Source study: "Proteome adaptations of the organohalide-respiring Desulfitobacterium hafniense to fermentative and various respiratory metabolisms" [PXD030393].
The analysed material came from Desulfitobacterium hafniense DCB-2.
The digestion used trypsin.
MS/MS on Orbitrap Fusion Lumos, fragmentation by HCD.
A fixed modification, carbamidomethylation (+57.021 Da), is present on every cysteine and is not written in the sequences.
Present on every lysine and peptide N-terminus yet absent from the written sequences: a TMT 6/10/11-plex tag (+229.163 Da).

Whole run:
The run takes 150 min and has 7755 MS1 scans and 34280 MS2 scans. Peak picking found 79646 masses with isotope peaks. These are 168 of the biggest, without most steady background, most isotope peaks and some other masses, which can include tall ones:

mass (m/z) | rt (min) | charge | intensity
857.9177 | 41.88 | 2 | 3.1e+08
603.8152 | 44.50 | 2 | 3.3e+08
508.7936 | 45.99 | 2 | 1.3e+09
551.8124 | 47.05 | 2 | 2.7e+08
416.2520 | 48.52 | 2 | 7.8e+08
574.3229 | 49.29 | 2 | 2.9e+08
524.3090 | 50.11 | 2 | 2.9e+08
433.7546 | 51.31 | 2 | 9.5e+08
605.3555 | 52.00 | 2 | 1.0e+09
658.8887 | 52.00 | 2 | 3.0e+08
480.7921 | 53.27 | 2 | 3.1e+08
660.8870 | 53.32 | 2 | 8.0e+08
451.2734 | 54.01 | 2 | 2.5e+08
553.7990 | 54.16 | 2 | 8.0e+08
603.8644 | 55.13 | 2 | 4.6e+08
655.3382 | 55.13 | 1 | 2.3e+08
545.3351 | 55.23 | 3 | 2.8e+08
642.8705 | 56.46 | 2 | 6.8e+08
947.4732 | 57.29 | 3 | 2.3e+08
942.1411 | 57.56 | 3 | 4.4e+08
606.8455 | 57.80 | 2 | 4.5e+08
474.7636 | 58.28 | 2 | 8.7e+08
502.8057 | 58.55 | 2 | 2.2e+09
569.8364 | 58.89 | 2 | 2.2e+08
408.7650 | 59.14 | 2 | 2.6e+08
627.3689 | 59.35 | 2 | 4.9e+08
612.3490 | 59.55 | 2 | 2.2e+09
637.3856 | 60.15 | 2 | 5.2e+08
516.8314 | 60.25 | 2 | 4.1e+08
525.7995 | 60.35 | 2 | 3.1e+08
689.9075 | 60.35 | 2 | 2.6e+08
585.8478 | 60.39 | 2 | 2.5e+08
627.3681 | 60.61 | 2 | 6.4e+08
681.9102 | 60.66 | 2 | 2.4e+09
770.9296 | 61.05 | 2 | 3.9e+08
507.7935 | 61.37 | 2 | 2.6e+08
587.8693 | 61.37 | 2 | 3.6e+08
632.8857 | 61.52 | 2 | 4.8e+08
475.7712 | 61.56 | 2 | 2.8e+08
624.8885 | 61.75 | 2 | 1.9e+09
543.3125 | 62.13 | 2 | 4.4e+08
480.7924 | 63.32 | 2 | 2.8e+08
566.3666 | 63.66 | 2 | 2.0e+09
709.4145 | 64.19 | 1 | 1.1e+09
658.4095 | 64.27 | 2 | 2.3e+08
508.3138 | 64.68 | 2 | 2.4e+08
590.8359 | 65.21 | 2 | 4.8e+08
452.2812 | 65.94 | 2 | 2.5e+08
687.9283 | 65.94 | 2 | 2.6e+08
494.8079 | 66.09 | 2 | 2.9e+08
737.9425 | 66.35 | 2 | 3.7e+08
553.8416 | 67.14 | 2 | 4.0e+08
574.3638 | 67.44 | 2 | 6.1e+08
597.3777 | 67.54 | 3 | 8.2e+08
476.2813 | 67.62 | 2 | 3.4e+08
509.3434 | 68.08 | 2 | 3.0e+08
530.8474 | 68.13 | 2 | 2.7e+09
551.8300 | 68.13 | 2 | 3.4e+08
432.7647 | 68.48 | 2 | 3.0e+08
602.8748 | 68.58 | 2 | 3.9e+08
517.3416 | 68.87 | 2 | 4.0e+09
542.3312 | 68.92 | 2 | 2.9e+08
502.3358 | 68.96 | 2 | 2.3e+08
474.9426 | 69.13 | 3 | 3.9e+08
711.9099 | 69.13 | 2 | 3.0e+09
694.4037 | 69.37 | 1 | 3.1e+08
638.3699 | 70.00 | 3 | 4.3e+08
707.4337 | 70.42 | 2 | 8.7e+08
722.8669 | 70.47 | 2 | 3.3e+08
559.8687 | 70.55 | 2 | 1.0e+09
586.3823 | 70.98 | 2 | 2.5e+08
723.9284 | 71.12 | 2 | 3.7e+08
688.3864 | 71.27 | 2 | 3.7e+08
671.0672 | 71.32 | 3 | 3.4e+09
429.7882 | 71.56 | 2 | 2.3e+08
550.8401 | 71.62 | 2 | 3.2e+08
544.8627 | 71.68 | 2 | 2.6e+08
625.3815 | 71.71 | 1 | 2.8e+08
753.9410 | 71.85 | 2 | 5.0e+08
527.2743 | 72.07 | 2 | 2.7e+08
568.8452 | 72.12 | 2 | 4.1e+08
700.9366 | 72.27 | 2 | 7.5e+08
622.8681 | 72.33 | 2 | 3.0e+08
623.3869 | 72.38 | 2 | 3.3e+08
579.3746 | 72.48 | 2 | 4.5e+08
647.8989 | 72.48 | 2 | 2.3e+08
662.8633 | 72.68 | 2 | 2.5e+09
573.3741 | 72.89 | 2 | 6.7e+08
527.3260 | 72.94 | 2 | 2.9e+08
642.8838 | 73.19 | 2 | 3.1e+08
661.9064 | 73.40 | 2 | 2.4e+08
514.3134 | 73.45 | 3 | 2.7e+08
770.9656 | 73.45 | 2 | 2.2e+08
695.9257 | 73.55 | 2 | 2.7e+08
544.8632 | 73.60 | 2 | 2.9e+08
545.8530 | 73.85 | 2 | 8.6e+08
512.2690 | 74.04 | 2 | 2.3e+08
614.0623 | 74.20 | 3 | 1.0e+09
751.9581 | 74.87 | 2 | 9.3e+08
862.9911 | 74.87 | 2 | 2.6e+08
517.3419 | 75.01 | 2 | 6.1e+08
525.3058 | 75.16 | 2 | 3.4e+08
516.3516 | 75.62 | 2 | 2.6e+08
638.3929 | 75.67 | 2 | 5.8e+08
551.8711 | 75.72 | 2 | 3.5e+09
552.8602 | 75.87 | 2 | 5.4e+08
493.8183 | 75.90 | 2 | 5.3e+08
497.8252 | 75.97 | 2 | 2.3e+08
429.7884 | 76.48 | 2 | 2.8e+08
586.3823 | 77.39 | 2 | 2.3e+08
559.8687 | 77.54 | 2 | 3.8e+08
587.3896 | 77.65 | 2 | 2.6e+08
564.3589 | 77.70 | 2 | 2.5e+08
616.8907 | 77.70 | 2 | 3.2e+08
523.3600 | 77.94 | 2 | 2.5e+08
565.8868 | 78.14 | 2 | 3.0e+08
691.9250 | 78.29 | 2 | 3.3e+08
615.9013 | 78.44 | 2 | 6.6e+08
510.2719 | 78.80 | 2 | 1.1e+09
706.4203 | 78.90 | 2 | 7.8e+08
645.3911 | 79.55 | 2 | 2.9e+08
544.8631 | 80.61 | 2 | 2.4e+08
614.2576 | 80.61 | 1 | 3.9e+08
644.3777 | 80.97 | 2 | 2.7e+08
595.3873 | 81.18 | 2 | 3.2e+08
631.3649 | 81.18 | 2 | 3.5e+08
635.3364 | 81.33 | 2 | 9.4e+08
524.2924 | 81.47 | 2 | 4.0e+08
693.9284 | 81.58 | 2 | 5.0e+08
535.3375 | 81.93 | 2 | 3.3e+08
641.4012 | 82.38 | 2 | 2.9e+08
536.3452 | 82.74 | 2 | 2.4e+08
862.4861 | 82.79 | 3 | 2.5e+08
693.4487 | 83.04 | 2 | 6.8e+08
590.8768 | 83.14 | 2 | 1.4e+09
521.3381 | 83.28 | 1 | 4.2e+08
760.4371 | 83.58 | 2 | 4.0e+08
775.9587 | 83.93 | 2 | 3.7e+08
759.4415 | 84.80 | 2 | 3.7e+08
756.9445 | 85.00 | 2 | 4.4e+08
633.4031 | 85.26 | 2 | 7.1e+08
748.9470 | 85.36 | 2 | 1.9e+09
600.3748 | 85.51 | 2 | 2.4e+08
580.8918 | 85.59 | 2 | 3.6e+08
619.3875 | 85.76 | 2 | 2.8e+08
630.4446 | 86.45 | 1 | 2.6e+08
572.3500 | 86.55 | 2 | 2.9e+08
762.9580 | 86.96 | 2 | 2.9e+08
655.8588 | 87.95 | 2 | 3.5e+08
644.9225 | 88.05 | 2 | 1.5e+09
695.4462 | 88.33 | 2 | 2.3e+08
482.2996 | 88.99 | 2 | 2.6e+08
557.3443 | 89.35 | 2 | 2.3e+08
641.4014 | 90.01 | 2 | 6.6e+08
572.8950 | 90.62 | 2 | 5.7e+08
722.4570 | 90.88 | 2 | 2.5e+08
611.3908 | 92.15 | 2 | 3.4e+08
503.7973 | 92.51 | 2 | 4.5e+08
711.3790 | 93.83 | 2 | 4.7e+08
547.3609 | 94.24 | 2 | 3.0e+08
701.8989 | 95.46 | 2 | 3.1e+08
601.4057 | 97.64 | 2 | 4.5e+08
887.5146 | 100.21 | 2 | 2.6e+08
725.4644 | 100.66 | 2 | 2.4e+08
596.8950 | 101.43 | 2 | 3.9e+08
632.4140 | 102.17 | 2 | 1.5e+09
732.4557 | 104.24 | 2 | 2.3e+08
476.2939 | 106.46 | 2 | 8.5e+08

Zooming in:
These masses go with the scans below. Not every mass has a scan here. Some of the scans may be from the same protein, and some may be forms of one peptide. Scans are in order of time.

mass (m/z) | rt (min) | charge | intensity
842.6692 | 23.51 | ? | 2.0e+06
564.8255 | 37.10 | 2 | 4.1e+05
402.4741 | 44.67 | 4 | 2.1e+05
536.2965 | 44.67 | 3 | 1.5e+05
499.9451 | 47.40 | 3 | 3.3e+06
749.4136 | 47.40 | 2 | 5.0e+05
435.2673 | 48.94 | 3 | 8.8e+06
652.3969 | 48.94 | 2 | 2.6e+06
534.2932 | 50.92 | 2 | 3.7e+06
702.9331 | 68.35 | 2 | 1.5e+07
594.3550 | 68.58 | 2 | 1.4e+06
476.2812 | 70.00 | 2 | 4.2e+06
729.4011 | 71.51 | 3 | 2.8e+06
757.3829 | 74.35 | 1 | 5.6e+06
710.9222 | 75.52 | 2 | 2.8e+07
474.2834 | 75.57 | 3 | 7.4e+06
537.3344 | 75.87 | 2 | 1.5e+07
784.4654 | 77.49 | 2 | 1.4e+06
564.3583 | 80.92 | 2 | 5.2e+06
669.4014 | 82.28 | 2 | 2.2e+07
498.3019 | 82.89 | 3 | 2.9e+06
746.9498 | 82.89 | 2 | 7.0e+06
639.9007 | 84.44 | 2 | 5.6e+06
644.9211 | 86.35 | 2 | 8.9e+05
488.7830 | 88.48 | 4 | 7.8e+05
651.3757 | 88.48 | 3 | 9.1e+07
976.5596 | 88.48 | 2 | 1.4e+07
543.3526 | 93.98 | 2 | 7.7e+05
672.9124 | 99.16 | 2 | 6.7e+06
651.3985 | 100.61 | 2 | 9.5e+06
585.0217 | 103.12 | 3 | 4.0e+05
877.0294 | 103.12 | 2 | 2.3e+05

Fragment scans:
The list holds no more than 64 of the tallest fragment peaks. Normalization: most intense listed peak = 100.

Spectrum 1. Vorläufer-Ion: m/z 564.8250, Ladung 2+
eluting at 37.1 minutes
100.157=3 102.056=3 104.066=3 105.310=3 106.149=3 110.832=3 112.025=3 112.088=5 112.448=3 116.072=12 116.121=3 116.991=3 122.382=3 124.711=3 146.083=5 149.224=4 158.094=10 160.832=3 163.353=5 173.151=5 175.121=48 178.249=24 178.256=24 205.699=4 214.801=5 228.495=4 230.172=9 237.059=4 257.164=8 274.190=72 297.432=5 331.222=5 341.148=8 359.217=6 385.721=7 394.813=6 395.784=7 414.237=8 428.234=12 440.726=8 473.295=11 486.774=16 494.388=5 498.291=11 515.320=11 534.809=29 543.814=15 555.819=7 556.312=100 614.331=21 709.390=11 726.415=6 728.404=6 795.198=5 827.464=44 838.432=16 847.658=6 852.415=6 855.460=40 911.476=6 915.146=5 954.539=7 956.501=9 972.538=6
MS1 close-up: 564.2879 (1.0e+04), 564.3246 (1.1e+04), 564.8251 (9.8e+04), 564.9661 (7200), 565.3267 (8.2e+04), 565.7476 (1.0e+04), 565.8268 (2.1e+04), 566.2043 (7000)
Peak annotations: 175.121: y1+; 274.190: y2+; 614.331: y5+; 385.721: y6++; 359.217: b1+; 515.320: b2+; 726.415: b4+; 855.460: b5+; 428.234: b5++; 158.094: y1-NH3+; 257.164: y2-NH3+; 498.291: b2-NH3+; 709.390: b4-NH3+; 838.432: b5-NH3+; 331.222: a1+; 827.464: a5+; 555.819: p-H2O++; 556.312: p-NH3++; 341.148: internal-PNE; 102.056: immonium E; 112.088: immonium R-NH3; 230.172: intact tag
Candidates, best first:
* ERPNEVR (50%)
* something unlisted (50%)
Protein: RNA binding S1 domain protein (Dhaf_1388, B8G2C6), if the peptide is right

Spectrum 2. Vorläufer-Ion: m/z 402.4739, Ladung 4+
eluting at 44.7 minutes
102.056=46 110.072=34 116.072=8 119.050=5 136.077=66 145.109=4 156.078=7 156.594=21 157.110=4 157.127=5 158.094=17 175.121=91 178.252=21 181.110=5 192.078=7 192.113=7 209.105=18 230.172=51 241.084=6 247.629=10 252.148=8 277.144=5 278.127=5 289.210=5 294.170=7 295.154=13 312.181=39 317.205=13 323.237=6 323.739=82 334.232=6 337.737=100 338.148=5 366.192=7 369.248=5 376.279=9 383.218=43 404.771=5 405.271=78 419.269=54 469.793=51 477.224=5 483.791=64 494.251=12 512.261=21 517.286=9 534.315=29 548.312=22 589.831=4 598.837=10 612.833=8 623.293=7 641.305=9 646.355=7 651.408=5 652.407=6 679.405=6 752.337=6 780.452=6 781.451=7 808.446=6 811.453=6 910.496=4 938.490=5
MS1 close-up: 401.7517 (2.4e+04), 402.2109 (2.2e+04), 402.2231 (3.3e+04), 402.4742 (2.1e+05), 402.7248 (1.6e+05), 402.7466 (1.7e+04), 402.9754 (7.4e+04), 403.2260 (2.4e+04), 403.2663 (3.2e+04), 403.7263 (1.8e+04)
Peak annotations: 175.121: y1+; 312.181: y2+; 156.594: y2++; 383.218: y3+; 192.113: y3++; 512.261: y4+; 641.305: y5+; 317.205: b1+; 337.737: b2++; 419.269: b3++; 483.791: b4++; 548.312: b5++; 612.833: b6++; 157.110: y1-H2O+; 158.094: y1-NH3+; 294.170: y2-H2O+; 295.154: y2-NH3+; 366.192: y3-NH3+; 494.251: y4-H2O+; 247.629: y4-H2O++; 623.293: y5-H2O+; 752.337: y6-H2O+; 289.210: a1+; 181.110: internal-AH-CO; 209.105: internal-AH; 338.148: internal-EAH; 102.056: immonium E; 110.072: immonium H; 136.077: immonium Y; 230.172: intact tag
Candidates, best first:
* SKYEEEAHR (99%)

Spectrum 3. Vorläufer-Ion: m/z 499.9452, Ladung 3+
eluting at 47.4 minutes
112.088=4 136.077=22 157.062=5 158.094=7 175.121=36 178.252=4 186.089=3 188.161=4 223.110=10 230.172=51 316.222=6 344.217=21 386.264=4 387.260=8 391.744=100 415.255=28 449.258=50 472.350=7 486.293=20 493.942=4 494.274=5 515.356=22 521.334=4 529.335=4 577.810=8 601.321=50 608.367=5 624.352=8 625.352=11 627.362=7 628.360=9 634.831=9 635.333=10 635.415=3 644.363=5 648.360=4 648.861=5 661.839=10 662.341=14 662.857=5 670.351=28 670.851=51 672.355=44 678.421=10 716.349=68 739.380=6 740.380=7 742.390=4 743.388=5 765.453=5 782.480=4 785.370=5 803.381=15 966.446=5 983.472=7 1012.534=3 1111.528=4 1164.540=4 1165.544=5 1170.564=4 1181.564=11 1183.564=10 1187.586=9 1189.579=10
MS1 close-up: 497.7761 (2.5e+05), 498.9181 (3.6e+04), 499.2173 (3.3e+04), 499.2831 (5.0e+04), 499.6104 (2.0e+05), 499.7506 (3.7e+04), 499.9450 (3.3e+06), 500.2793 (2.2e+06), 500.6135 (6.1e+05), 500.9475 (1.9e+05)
Peak annotations: 175.121: y1+; 782.480: y4+; 391.744: y4++; 449.258: y5++; 1012.534: y6+; 577.810: y8++; 344.217: b1+; 415.255: b2+; 486.293: b3+; 601.321: b4+; 716.349: b5+; 803.381: b6+; 966.446: b7+; 158.094: y1-NH3+; 515.356: y2-NH3+; 678.421: y3-NH3+; 765.453: y4-NH3+; 785.370: b6-H2O+; 316.222: a1+; 387.260: a2+; 493.942: p-H2O+++; 494.274: p-NH3+++; 521.334: internal-YK; 608.367: internal-SYK; 112.088: immonium R-NH3; 136.077: immonium Y; 230.172: intact tag
Candidates, best first:
* NAADDSYKR (99%)
Protein: RNA binding S1 domain protein (Dhaf_1388, B8G2C6)

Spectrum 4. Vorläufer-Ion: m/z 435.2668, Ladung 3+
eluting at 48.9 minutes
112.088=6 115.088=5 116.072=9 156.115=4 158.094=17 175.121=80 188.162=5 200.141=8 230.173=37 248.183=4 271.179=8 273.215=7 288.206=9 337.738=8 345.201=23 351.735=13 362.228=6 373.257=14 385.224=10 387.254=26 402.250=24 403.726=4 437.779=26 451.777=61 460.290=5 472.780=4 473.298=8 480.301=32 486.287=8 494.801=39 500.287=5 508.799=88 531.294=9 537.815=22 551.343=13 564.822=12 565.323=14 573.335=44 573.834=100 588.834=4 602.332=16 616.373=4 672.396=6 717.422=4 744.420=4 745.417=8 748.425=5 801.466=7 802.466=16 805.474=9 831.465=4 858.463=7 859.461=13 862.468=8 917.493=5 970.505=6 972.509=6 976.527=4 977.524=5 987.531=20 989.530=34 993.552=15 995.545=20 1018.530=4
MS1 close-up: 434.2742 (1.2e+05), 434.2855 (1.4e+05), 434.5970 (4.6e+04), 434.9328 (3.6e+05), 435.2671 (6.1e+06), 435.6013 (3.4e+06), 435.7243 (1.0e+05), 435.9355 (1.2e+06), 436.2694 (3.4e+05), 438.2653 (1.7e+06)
Peak annotations: 175.121: y1+; 288.206: y2+; 402.250: y3+; 531.294: y4+; 602.332: y5+; 480.301: y6++; 345.201: b1+; 351.735: b2++; 387.254: b3++; 451.777: b4++; 508.799: b5++; 158.094: y1-NH3+; 271.179: y2-NH3+; 385.224: y3-NH3+; 500.287: b5-NH3++; 672.396: internal-KAEN; 112.088: immonium R-NH3; 230.173: intact tag
Candidates, best first:
* DKAENIR (99%)
Protein: Cephalosporin hydroxylase (Dhaf_4184, B8FTV0)

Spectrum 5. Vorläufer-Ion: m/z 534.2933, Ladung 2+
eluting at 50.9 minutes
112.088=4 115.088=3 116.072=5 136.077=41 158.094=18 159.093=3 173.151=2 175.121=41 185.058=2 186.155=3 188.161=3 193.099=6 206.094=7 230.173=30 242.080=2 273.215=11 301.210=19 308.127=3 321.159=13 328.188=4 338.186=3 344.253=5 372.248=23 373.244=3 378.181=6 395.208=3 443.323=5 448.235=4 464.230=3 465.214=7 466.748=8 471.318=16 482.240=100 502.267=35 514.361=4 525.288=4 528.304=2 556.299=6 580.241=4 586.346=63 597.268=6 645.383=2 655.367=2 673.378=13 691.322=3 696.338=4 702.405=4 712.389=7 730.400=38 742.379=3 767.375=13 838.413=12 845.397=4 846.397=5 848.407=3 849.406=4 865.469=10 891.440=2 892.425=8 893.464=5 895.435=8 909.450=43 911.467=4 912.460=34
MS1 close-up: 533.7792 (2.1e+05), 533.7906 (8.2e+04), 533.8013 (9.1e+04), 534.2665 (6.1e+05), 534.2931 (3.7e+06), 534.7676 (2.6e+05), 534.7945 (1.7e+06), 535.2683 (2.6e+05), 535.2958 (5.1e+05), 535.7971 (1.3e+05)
Peak annotations: 175.121: y1+; 338.186: y2+; 395.208: y3+; 482.240: y4+; 597.268: y5+; 696.338: y6+; 767.375: y7+; 301.210: b1+; 372.248: b2+; 471.318: b3+; 586.346: b4+; 673.378: b5+; 730.400: b6+; 893.464: b7+; 158.094: y1-NH3+; 321.159: y2-NH3+; 378.181: y3-NH3+; 464.230: y4-H2O+; 465.214: y4-NH3+; 580.241: y5-NH3+; 655.367: b5-H2O+; 712.389: b6-H2O+; 273.215: a1+; 344.253: a2+; 443.323: a3+; 645.383: a5+; 702.405: a6+; 865.469: a7+; 525.288: p-H2O++; 308.127: internal-SGY; 112.088: immonium R-NH3; 136.077: immonium Y; 230.173: intact tag
Candidates, best first:
* AAVDSGYR (99%)
Protein: Electron transfer flavoprotein alpha/beta-subunit (Dhaf_4534, B8FWN7)

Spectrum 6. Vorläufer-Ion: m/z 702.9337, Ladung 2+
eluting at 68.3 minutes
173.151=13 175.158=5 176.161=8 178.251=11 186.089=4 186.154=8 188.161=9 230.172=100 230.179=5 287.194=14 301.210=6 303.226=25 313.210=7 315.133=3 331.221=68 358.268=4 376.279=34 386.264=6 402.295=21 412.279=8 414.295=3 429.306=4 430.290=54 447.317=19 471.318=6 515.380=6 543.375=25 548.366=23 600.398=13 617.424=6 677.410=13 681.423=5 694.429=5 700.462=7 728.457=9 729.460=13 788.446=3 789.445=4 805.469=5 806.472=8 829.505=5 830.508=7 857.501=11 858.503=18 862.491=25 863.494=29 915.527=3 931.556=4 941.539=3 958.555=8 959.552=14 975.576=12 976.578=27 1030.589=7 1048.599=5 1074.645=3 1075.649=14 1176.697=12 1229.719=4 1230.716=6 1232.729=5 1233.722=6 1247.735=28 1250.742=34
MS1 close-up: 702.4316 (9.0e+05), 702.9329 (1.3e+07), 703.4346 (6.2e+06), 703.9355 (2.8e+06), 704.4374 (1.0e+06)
Peak annotations: 376.279: y1+; 447.317: y2+; 548.366: y3+; 677.410: y4+; 805.469: y5+; 862.491: y6+; 975.576: y7+; 1074.645: y8+; 331.221: b1+; 430.290: b2+; 543.375: b3+; 600.398: b4+; 728.457: b5+; 857.501: b6+; 958.555: b7+; 358.268: y1-H2O+; 429.306: y2-H2O+; 788.446: y5-NH3+; 412.279: b2-H2O+; 303.226: a1+; 402.295: a2+; 515.380: a3+; 700.462: a5+; 829.505: a6+; 186.089: internal-GQ; 315.133: internal-GQE; 230.172: intact tag
Candidates, best first:
* TVLGQETAK (99%)
Protein: ABC transporter substrate-binding protein (Dhaf_4553, B8FWQ6)

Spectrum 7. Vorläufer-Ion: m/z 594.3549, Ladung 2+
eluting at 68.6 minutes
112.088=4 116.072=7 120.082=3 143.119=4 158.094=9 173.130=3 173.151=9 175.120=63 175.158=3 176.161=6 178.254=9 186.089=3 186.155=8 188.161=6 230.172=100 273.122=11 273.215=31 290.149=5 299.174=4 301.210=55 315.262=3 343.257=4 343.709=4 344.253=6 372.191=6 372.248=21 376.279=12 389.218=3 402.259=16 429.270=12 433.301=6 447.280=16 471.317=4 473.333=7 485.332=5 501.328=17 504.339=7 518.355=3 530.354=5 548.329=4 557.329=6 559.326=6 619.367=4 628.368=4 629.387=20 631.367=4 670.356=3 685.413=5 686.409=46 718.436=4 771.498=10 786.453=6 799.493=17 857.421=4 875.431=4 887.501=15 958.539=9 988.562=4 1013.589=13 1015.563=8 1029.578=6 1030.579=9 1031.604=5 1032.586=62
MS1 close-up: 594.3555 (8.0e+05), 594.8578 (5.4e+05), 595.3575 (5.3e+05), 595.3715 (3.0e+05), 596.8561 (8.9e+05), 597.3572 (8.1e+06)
Peak annotations: 175.120: y1+; 290.149: y2+; 389.218: y3+; 559.326: y5+; 786.453: y7+; 887.501: y8+; 301.210: b1+; 402.259: b2+; 501.328: b3+; 629.387: b4+; 686.409: b5+; 799.493: b6+; 1013.589: b8+; 158.094: y1-NH3+; 273.122: y2-NH3+; 372.191: y3-NH3+; 670.356: y6-NH3+; 273.215: a1+; 473.333: a3+; 771.498: a6+; 186.089: internal-QG; 299.174: internal-QGI; 112.088: immonium R-NH3; 230.172: intact tag
Candidates, best first:
* ATVQGIVDR (99%)
Protein: DUF3231 family protein (Dhaf_1434, B8FNW3)

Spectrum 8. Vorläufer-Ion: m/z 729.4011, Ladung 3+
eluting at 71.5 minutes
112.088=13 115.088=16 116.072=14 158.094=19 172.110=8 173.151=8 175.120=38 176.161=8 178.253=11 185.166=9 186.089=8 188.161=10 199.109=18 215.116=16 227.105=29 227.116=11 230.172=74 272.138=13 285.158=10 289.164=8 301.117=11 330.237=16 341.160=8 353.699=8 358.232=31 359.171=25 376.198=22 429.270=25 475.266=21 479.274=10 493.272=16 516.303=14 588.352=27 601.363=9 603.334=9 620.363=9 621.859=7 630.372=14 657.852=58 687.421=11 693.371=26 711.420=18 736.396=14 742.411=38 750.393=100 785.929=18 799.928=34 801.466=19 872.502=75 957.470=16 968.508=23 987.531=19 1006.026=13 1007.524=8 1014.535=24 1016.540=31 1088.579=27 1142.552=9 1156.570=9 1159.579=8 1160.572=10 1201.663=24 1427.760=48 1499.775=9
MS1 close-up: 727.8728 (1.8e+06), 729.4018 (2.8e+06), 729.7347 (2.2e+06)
Peak annotations: 175.120: y1+; 289.164: y3+; 376.198: y4+; 475.266: y5+; 588.352: y6+; 687.421: y7+; 801.466: y8+; 872.502: y9+; 987.531: y10+; 1088.579: y11+; 1201.663: y12+; 1427.760: y14+; 358.232: b1+; 429.270: b2+; 516.303: b3+; 603.334: b4+; 493.272: b7++; 657.852: b10++; 693.371: b11++; 1499.775: b12+; 750.393: b12++; 799.928: b13++; 158.094: y1-NH3+; 215.116: y2-NH3+; 272.138: y3-NH3+; 359.171: y4-NH3+; 742.411: b5-NH3+; 968.508: b7-NH3+; 330.237: a1+; 186.089: internal-AN; 199.109: internal-PE-CO; 227.105: internal-PE; 285.158: internal-ANV; 301.117: internal-DAN; 112.088: immonium R-NH3; 230.172: intact tag
Candidates, best first:
* QASSRPELTDANVIVSGGR (99%)
Protein: Electron transfer flavoprotein alpha/beta-subunit (Dhaf_4534, B8FWN7)

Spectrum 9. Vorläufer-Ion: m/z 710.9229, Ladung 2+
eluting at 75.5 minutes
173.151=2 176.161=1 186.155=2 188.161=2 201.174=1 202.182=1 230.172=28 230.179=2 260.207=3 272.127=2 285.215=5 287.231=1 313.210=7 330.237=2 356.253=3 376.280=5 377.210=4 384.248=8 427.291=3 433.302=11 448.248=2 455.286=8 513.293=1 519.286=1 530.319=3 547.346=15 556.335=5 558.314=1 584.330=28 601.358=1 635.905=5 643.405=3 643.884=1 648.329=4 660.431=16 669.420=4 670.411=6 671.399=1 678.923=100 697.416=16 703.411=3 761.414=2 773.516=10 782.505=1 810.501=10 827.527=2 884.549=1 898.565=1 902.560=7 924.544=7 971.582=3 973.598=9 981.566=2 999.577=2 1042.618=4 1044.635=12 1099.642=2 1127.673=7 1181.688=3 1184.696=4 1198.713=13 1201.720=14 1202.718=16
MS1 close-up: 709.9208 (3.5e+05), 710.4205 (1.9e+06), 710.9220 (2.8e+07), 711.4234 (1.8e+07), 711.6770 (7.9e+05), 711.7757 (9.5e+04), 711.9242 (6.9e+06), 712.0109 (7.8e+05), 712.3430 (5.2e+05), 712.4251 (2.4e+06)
Peak annotations: 376.280: y1+; 433.302: y2+; 547.346: y3+; 660.431: y4+; 773.516: y5+; 902.560: y6+; 973.598: y7+; 1044.635: y8+; 377.210: b1+; 448.248: b2+; 519.286: b3+; 648.329: b4+; 761.414: b5+; 530.319: y3-NH3+; 643.405: y4-NH3+; 884.549: y6-H2O+; 384.248: b2-CH4SO+; 455.286: b3-CH4SO+; 584.330: b4-CH4SO+; 697.416: b5-CH4SO+; 810.501: b6-CH4SO+; 924.544: b7-CH4SO+; 981.566: b8-CH4SO+; 678.923: p-CH4SO++; 272.127: internal-AAE; 230.172: intact tag
Candidates, best first:
* M(ox)AAEILNGK (99%)
Protein: ABC transporter substrate-binding protein (Dhaf_4553, B8FWQ6)

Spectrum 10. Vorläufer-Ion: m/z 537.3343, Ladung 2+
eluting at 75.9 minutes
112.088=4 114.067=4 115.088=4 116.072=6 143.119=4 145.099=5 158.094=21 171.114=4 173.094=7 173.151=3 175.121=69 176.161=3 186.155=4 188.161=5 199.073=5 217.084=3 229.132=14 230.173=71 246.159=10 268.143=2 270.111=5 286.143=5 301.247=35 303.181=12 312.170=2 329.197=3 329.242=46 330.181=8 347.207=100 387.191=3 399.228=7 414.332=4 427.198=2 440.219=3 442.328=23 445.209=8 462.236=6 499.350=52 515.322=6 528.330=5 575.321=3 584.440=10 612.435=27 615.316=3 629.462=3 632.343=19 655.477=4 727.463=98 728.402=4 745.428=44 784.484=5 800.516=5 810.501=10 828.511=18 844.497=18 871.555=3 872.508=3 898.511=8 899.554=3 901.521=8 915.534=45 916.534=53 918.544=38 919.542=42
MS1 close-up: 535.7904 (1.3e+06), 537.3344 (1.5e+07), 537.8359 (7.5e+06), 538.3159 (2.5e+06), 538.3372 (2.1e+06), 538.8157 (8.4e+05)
Peak annotations: 175.121: y1+; 246.159: y2+; 347.207: y3+; 462.236: y4+; 575.321: y5+; 632.343: y6+; 745.428: y7+; 329.242: b1+; 442.328: b2+; 499.350: b3+; 612.435: b4+; 727.463: b5+; 828.511: b6+; 899.554: b7+; 158.094: y1-NH3+; 229.132: y2-NH3+; 329.197: y3-H2O+; 330.181: y3-NH3+; 445.209: y4-NH3+; 615.316: y6-NH3+; 728.402: y7-NH3+; 810.501: b6-H2O+; 301.247: a1+; 414.332: a2+; 584.440: a4+; 800.516: a6+; 871.555: a7+; 528.330: p-H2O++; 143.119: internal-LG-CO; 145.099: internal-TA-CO; 171.114: internal-LG; 173.094: internal-TA; 199.073: internal-DT-H2O; 217.084: internal-DT; 286.143: internal-GID; 387.191: internal-GIDT; 399.228: internal-LGID; 112.088: immonium R-NH3; 230.173: intact tag
Candidates, best first:
* VLGIDTAR (99%)
Protein: RNA binding S1 domain protein (Dhaf_1388, B8G2C6)

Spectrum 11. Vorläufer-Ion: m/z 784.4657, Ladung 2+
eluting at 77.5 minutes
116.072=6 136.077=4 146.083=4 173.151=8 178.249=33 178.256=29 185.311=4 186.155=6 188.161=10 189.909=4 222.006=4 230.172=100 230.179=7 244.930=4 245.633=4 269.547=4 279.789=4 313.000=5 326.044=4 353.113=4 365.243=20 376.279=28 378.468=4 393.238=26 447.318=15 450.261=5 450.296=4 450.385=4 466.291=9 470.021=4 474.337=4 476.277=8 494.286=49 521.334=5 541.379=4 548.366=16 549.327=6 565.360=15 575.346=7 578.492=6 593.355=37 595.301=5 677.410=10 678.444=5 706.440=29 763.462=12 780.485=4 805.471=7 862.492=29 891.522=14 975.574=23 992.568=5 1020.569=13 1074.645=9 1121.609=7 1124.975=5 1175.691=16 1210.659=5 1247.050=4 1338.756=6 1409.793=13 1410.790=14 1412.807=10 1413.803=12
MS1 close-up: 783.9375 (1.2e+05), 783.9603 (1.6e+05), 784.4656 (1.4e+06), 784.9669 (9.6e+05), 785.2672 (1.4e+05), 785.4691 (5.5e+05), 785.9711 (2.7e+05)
Compared with scan 6, the neutral mass is about 163.06 Da heavier. Recurring here: that scan's y1+, y2+, y3+, y4+, y5+, y6+, y7+ and y8+. Shifted by that mass: that scan's b1+ to 494.286 (b2+ here), b2+ to 593.355 (b3+ here), b3+ to 706.440 (b4+ here), b4+ to 763.462 (b5+ here), b5+ to 891.522 (b6+ here).
Peak annotations: 376.279: y1+; 447.318: y2+; 548.366: y3+; 677.410: y4+; 805.471: y5+; 862.492: y6+; 975.574: y7+; 1074.645: y8+; 1175.691: y9+; 393.238: b1+; 494.286: b2+; 593.355: b3+; 706.440: b4+; 763.462: b5+; 891.522: b6+; 1020.569: b7+; 1121.609: b8+; 476.277: b2-H2O+; 575.346: b3-H2O+; 365.243: a1+; 466.291: a2+; 565.360: a3+; 678.444: a4+; 992.568: a7+; 136.077: immonium Y; 230.172: intact tag
Candidates, best first:
* YTVLGQETAK (99%)
Protein: ABC transporter substrate-binding protein (Dhaf_4553, B8FWQ6)

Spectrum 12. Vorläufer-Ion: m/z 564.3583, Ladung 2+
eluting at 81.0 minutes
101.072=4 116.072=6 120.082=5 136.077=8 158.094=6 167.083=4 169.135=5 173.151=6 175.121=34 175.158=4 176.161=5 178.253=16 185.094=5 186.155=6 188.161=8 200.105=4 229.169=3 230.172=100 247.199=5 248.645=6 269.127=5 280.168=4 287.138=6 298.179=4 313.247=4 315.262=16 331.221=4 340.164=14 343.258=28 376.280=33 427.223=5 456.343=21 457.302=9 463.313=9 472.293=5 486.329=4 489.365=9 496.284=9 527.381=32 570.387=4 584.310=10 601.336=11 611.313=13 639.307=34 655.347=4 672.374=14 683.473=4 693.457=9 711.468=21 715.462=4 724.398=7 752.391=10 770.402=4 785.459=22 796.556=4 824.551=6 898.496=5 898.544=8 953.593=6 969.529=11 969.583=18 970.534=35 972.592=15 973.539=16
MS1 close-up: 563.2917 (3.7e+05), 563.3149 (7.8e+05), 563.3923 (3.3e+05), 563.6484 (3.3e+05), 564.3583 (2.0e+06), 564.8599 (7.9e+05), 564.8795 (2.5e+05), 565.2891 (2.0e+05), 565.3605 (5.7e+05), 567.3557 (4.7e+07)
Peak annotations: 175.121: y1+; 601.336: y5+; 672.374: y6+; 785.459: y7+; 343.258: b1+; 456.343: b2+; 527.381: b3+; 711.468: b5+; 824.551: b6+; 953.593: b7+; 158.094: y1-NH3+; 287.138: y2-NH3+; 584.310: y5-NH3+; 655.347: y6-NH3+; 693.457: b5-H2O+; 315.262: a1+; 683.473: a5+; 796.556: a6+; 280.168: internal-PSI-H2O; 298.179: internal-PSI; 427.223: internal-PSIE; 230.172: intact tag
Candidates, best first:
* LIAPSIER (99%)
Protein: RNA binding S1 domain protein (Dhaf_1388, B8G2C6)

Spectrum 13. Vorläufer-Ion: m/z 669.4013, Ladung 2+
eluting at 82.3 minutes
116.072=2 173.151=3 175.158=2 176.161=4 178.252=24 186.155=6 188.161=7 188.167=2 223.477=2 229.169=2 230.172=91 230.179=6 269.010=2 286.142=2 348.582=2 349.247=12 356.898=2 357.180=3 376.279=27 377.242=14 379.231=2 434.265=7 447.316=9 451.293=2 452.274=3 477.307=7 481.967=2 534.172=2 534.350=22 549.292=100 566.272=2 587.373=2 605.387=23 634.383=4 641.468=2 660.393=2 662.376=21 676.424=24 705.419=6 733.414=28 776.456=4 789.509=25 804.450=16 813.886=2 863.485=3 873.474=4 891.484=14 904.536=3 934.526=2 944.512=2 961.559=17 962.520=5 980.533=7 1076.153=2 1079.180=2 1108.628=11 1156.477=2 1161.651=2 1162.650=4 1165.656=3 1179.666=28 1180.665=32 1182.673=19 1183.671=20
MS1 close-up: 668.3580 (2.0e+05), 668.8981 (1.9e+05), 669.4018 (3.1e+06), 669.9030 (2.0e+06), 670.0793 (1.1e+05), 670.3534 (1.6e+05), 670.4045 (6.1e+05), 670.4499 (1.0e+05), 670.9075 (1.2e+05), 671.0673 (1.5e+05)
Peak annotations: 376.279: y1+; 447.316: y2+; 534.350: y3+; 605.387: y4+; 676.424: y5+; 789.509: y6+; 904.536: y7+; 961.559: y8+; 377.242: b1+; 434.265: b2+; 549.292: b3+; 662.376: b4+; 733.414: b5+; 804.450: b6+; 891.484: b7+; 962.520: b8+; 587.373: y4-H2O+; 873.474: b7-H2O+; 944.512: b8-H2O+; 349.247: a1+; 634.383: a4+; 705.419: a5+; 776.456: a6+; 863.485: a7+; 934.526: a8+; 660.393: p-H2O++; 286.142: internal-GDI; 357.180: internal-GDIA; 230.172: intact tag
Candidates, best first:
* FGDIAASAK (99%)
Protein: RNA binding S1 domain protein (Dhaf_1388, B8G2C6)

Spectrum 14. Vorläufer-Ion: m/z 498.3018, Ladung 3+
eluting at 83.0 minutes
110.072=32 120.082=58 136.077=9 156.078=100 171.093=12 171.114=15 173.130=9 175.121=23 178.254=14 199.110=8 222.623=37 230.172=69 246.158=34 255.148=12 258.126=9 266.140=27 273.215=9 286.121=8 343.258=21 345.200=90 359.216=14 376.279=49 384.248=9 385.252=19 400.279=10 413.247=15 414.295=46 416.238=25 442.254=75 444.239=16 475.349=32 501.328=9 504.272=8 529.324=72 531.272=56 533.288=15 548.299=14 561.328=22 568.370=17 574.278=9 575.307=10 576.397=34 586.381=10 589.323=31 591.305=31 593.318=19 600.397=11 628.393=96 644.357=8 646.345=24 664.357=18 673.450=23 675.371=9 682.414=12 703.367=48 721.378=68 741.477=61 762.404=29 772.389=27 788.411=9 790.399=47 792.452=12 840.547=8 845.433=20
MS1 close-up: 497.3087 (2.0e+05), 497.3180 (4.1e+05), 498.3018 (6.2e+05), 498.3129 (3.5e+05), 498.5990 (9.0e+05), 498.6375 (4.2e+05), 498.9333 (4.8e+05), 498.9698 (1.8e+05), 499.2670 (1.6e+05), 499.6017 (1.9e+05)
Peak annotations: 376.279: y1+; 475.349: y2+; 576.397: y3+; 673.450: y4+; 359.216: b1+; 593.318: b3+; 664.357: b4+; 721.378: b5+; 575.307: b3-H2O+; 646.345: b4-H2O+; 703.367: b5-H2O+; 120.082: immonium F; 230.172: intact tag
Candidates, best first:
* EFSAGVPTVK (99%)
Protein: RNA binding S1 domain protein (Dhaf_1388, B8G2C6)

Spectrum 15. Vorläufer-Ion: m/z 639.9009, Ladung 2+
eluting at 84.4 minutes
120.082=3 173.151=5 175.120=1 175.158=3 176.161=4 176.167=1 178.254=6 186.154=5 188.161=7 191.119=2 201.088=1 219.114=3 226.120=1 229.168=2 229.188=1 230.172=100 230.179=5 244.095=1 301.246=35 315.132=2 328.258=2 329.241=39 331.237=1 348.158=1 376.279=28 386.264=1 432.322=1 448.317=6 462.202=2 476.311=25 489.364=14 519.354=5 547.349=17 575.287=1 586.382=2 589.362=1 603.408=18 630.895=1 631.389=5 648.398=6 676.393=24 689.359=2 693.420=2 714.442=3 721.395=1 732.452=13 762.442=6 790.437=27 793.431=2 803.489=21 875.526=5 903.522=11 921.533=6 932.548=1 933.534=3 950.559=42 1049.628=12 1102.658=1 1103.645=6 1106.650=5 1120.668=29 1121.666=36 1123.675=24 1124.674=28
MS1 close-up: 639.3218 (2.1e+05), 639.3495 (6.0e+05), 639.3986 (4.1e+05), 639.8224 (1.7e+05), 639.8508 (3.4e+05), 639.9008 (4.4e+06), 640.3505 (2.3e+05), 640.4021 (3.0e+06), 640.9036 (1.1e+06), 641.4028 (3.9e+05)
Peak annotations: 376.279: y1+; 489.364: y2+; 603.408: y3+; 732.452: y4+; 803.489: y5+; 950.559: y6+; 329.241: b1+; 476.311: b2+; 547.349: b3+; 676.393: b4+; 790.437: b5+; 903.522: b6+; 586.382: y3-NH3+; 714.442: y4-H2O+; 932.548: y6-H2O+; 933.534: y6-NH3+; 301.246: a1+; 448.317: a2+; 519.354: a3+; 648.398: a4+; 762.442: a5+; 875.526: a6+; 630.895: p-H2O++; 631.389: p-NH3++; 191.119: internal-FA-CO; 201.088: internal-AE; 219.114: internal-FA; 244.095: internal-EN; 315.132: internal-AEN; 348.158: internal-FAE; 462.202: internal-FAEN; 120.082: immonium F; 230.172: intact tag
Candidates, best first:
* VFAENLK (99%)
Protein: RNA binding S1 domain protein (Dhaf_1388, B8G2C6)

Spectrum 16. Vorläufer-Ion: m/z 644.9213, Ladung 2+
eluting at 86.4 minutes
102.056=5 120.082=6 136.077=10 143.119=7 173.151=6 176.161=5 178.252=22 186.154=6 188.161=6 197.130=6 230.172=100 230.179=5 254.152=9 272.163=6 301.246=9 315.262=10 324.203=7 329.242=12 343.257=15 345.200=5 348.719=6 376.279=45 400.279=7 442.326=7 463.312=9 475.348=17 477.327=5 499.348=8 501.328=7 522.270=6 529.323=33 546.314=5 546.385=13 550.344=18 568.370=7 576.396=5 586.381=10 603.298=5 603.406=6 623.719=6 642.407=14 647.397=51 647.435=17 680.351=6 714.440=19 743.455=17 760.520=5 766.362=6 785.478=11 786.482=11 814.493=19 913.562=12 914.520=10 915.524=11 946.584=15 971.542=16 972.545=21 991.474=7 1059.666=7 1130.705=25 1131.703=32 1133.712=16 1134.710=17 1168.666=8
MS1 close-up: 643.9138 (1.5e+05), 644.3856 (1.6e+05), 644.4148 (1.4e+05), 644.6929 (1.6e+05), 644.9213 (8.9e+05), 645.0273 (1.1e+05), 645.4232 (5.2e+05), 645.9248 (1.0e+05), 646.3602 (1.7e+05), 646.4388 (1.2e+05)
Peak annotations: 376.279: y1+; 475.348: y2+; 546.385: y3+; 647.435: y4+; 760.520: y5+; 946.584: y7+; 343.257: b1+; 400.279: b2+; 529.323: b3+; 642.407: b4+; 743.455: b5+; 814.493: b6+; 913.562: b7+; 315.262: a1+; 501.328: a3+; 254.152: internal-TAV-H2O; 272.163: internal-TAV; 102.056: immonium E; 230.172: intact tag
Candidates, best first:
* LGEITAVK (99%)
Protein: Periplasmic binding protein (Dhaf_1544, B8FP69)

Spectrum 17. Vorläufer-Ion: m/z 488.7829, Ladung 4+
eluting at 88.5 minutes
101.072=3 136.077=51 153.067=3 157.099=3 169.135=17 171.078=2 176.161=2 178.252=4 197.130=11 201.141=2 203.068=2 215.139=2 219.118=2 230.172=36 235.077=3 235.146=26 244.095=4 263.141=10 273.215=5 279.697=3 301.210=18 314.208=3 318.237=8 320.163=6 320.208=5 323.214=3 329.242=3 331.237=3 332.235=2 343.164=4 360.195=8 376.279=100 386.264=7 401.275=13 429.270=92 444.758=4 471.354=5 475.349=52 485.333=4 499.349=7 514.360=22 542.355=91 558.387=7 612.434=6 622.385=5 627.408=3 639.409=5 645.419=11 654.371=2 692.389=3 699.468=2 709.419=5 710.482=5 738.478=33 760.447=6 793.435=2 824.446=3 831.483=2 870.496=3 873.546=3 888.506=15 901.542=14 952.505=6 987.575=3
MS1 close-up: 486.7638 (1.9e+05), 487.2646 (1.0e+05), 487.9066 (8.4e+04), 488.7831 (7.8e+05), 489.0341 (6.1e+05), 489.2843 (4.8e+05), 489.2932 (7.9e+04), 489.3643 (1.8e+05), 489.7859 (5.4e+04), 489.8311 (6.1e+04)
Peak annotations: 376.279: y1+; 475.349: y2+; 622.385: y3+; 709.419: y4+; 824.446: y5+; 952.505: y7+; 301.210: b1+; 429.270: b2+; 542.355: b3+; 639.409: b4+; 738.478: b5+; 901.542: b6+; 558.387: y3-CH4SO+; 645.419: y4-CH4SO+; 692.389: y4-NH3+; 760.447: y5-CH4SO+; 831.483: y6-CH4SO+; 888.506: y7-CH4SO+; 987.575: y8-CH4SO+; 273.215: a1+; 401.275: a2+; 514.360: a3+; 710.482: a5+; 873.546: a6+; 157.099: internal-VG; 169.135: internal-PV-CO; 197.130: internal-PV; 203.068: internal-DS; 235.077: internal-SM(ox); 235.146: internal-VY-CO; 244.095: internal-GAD; 263.141: internal-VY; 320.163: internal-YVG; 343.164: internal-VGAD; 360.195: internal-PVY; 101.072: immonium Q; 136.077: immonium Y; 230.172: intact tag
Candidates, best first:
* AQIPVYVGADSM(ox)VK (99%)
Protein: ABC transporter substrate-binding protein (Dhaf_4553, B8FWQ6)

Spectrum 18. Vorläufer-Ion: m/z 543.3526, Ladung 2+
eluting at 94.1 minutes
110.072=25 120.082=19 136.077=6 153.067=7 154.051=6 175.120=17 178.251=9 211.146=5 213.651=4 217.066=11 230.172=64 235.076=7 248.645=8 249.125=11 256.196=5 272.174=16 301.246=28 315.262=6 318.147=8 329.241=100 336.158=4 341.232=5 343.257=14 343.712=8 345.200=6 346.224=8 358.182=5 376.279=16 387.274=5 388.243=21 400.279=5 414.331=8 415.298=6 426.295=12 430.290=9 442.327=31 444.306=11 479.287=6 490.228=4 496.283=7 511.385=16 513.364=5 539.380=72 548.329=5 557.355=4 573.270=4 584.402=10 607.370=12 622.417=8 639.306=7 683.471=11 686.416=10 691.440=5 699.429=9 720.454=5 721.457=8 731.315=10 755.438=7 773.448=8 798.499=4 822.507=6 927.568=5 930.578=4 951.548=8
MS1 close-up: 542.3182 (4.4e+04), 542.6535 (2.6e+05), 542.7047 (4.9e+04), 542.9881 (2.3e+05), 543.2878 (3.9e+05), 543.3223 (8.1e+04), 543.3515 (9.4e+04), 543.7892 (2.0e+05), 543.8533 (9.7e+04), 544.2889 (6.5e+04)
Peak annotations: 175.120: y1+; 387.274: y3+; 343.257: b1+; 400.279: b2+; 513.364: b3+; 584.402: b4+; 699.429: b5+; 798.499: b6+; 315.262: a1+; 230.172: intact tag
Candidates, best first:
* LGLADVIR (85%)
* something unlisted (15%)
Protein: ECF transporter S component (Dhaf_1705, B8FPT7)

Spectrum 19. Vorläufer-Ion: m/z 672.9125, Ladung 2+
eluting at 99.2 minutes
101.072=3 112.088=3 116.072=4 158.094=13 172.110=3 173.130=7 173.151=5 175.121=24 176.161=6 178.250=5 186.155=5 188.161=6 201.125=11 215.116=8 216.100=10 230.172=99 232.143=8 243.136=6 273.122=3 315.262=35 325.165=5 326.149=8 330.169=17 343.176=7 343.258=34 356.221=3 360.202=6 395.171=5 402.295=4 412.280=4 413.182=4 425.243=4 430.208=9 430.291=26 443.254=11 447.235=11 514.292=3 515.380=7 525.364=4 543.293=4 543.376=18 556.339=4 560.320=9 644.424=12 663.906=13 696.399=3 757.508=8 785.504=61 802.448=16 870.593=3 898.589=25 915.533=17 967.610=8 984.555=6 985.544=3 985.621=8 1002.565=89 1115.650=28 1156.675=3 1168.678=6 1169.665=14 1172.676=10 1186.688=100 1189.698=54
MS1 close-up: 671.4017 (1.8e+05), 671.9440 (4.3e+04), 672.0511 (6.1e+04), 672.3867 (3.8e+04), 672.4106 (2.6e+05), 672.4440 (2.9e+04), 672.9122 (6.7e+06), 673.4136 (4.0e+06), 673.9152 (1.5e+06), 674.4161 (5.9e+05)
Peak annotations: 175.121: y1+; 232.143: y2+; 360.202: y3+; 447.235: y4+; 560.320: y5+; 802.448: y7+; 915.533: y8+; 1002.565: y9+; 343.258: b1+; 430.291: b2+; 543.376: b3+; 785.504: b5+; 898.589: b6+; 985.621: b7+; 158.094: y1-NH3+; 215.116: y2-NH3+; 343.176: y3-NH3+; 430.208: y4-NH3+; 543.293: y5-NH3+; 984.555: y9-H2O+; 985.544: y9-NH3+; 412.280: b2-H2O+; 525.364: b3-H2O+; 967.610: b7-H2O+; 315.262: a1+; 402.295: a2+; 515.380: a3+; 757.508: a5+; 870.593: a6+; 663.906: p-H2O++; 173.130: internal-SL-CO; 201.125: internal-SL; 216.100: internal-SQ; 243.136: internal-LE; 273.122: internal-SQG; 330.169: internal-SLE; 356.221: internal-LEL; 443.254: internal-SLEL; 101.072: immonium Q; 112.088: immonium R-NH3; 230.172: intact tag
Candidates, best first:
* ISLELLSQGR (50%)
* ISLEILSQGR (50%)
I/L variants: identical fragment masses.
Protein: a variant or close relative of Electron transfer flavoprotein alpha/beta-subunit (Dhaf_4534, B8FWN7)

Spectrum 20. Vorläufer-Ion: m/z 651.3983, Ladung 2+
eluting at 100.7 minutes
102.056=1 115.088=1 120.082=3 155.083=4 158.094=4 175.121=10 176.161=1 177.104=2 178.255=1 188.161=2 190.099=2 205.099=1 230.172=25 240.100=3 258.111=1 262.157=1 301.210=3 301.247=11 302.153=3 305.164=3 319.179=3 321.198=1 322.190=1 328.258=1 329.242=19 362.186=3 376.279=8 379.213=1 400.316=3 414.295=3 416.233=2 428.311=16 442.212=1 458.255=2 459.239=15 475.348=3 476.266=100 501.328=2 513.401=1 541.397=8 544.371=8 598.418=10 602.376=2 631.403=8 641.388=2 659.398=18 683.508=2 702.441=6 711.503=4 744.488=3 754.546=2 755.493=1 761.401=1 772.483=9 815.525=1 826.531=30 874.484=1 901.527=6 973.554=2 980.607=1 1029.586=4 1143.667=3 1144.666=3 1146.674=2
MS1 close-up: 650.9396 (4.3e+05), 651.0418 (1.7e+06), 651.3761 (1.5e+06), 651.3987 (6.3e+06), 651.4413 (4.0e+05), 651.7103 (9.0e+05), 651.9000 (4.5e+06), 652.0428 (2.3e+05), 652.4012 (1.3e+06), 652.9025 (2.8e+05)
Peak annotations: 175.121: y1+; 322.190: y2+; 379.213: y3+; 476.266: y4+; 761.401: y7+; 874.484: y8+; 973.554: y9+; 329.242: b1+; 428.311: b2+; 541.397: b3+; 598.418: b4+; 711.503: b5+; 826.531: b6+; 980.607: b8+; 158.094: y1-NH3+; 305.164: y2-NH3+; 362.186: y3-NH3+; 458.255: y4-H2O+; 459.239: y4-NH3+; 301.247: a1+; 400.316: a2+; 513.401: a3+; 683.508: a5+; 155.083: internal-PG; 177.104: internal-GF-CO; 205.099: internal-GF; 302.153: internal-PGF; 120.082: immonium F; 230.172: intact tag
Candidates, best first:
* VVLGLDPGFR (99%)
Protein: RNA binding S1 domain protein (Dhaf_1388, B8G2C6)

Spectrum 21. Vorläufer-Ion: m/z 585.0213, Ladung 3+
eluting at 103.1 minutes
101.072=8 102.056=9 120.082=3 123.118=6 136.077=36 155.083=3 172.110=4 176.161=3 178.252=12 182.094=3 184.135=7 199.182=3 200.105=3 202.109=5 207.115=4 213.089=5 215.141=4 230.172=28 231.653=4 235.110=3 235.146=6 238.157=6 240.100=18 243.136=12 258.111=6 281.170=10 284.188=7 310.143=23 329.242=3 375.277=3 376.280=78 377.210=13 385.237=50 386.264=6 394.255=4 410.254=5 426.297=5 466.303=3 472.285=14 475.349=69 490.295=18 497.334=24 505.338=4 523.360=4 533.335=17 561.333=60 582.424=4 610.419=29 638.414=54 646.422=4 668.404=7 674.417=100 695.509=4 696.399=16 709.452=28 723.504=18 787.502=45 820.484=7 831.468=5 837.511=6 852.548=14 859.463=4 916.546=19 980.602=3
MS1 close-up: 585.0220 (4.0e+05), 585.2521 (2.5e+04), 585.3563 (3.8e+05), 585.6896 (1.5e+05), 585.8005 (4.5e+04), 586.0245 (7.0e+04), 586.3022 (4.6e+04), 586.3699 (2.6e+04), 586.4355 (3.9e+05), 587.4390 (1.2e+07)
Peak annotations: 376.280: y1+; 475.349: y2+; 638.414: y3+; 709.452: y4+; 837.511: y5+; 377.210: b1+; 490.295: b2+; 561.333: b3+; 674.417: b4+; 787.502: b5+; 916.546: b6+; 820.484: y5-NH3+; 426.297: b2-CH4SO+; 472.285: b2-H2O+; 497.334: b3-CH4SO+; 610.419: b4-CH4SO+; 723.504: b5-CH4SO+; 852.548: b6-CH4SO+; 980.602: b7-CH4SO+; 533.335: a3+; 646.422: a4+; 172.110: internal-QA-CO; 200.105: internal-QA; 207.115: internal-AY-CO; 215.141: internal-LE-CO; 235.110: internal-AY; 240.100: internal-EQ-H2O; 243.136: internal-LE; 258.111: internal-EQ; 101.072: immonium Q; 102.056: immonium E; 136.077: immonium Y; 230.172: intact tag
Candidates, best first:
* M(ox)LALLEQAYVK (99%)
Protein: RNA binding S1 domain protein (Dhaf_1388, B8G2C6)

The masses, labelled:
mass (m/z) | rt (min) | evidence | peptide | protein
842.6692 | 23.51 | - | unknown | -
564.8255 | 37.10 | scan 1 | ERPNEVR (uncertain) | RNA binding S1 domain protein (B8G2C6), if the peptide is right
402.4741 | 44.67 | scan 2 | SKYEEEAHR | -
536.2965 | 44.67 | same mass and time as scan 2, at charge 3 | SKYEEEAHR | -
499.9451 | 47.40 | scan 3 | NAADDSYKR | RNA binding S1 domain protein (B8G2C6)
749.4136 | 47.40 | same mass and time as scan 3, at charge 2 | NAADDSYKR | RNA binding S1 domain protein (B8G2C6)
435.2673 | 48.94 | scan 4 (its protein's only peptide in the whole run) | DKAENIR | Cephalosporin hydroxylase (B8FTV0) (rests on one peptide)
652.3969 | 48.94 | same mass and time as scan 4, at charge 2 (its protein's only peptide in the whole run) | DKAENIR | Cephalosporin hydroxylase (B8FTV0) (rests on one peptide)
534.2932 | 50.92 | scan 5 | AAVDSGYR | Electron transfer flavoprotein alpha/beta-subunit (B8FWN7)
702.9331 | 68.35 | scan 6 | TVLGQETAK | ABC transporter substrate-binding protein (B8FWQ6)
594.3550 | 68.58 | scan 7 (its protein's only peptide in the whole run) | ATVQGIVDR | DUF3231 family protein (B8FNW3) (rests on one peptide)
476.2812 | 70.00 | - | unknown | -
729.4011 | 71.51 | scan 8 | QASSRPELTDANVIVSGGR | Electron transfer flavoprotein alpha/beta-subunit (B8FWN7)
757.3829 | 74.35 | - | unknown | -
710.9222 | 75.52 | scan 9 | M(ox)AAEILNGK | ABC transporter substrate-binding protein (B8FWQ6)
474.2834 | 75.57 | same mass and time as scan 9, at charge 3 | M(ox)AAEILNGK | ABC transporter substrate-binding protein (B8FWQ6)
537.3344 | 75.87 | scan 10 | VLGIDTAR | RNA binding S1 domain protein (B8G2C6)
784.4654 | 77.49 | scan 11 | YTVLGQETAK | ABC transporter substrate-binding protein (B8FWQ6)
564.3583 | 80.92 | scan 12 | LIAPSIER | RNA binding S1 domain protein (B8G2C6)
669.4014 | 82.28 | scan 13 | FGDIAASAK | RNA binding S1 domain protein (B8G2C6)
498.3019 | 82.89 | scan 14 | EFSAGVPTVK | RNA binding S1 domain protein (B8G2C6)
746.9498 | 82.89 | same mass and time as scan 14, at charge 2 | EFSAGVPTVK | RNA binding S1 domain protein (B8G2C6)
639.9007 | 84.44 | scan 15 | VFAENLK | RNA binding S1 domain protein (B8G2C6)
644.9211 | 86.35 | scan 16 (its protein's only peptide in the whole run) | LGEITAVK | Periplasmic binding protein (B8FP69) (rests on one peptide)
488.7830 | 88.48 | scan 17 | AQIPVYVGADSM(ox)VK | ABC transporter substrate-binding protein (B8FWQ6)
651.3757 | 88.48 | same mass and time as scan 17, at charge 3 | AQIPVYVGADSM(ox)VK | ABC transporter substrate-binding protein (B8FWQ6)
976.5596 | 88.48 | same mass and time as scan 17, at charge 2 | AQIPVYVGADSM(ox)VK | ABC transporter substrate-binding protein (B8FWQ6)
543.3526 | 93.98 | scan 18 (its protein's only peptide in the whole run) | LGLADVIR | ECF transporter S component (B8FPT7) (rests on one peptide)
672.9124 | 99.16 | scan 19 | ISLELLSQGR (I or L uncertain) | a variant or close relative of Electron transfer flavoprotein alpha/beta-subunit (B8FWN7)
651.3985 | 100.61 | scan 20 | VVLGLDPGFR | RNA binding S1 domain protein (B8G2C6)
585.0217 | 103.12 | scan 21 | M(ox)LALLEQAYVK | RNA binding S1 domain protein (B8G2C6)
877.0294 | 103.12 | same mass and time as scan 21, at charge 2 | M(ox)LALLEQAYVK | RNA binding S1 domain protein (B8G2C6)

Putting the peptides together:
- Scans 3, 10, 12, 13, 14, 15, 20 and 21: 8 peptides of RNA binding S1 domain protein (Dhaf_1388, B8G2C6). These scans cover residues 185-193, 242-252, 262-278, 295-301, 313-322, 598-607 and 696-703 of its 721 residues. Scan 1 may belong here too.
- Scans 5, 8 and 19: 3 peptides of Electron transfer flavoprotein alpha/beta-subunit (Dhaf_4534, B8FWN7) or of its close relatives.
- Scans 6, 9, 11 and 17: 4 peptides of ABC transporter substrate-binding protein (Dhaf_4553, B8FWQ6). These scans cover residues 244-257 and 268-286 of its 329 residues.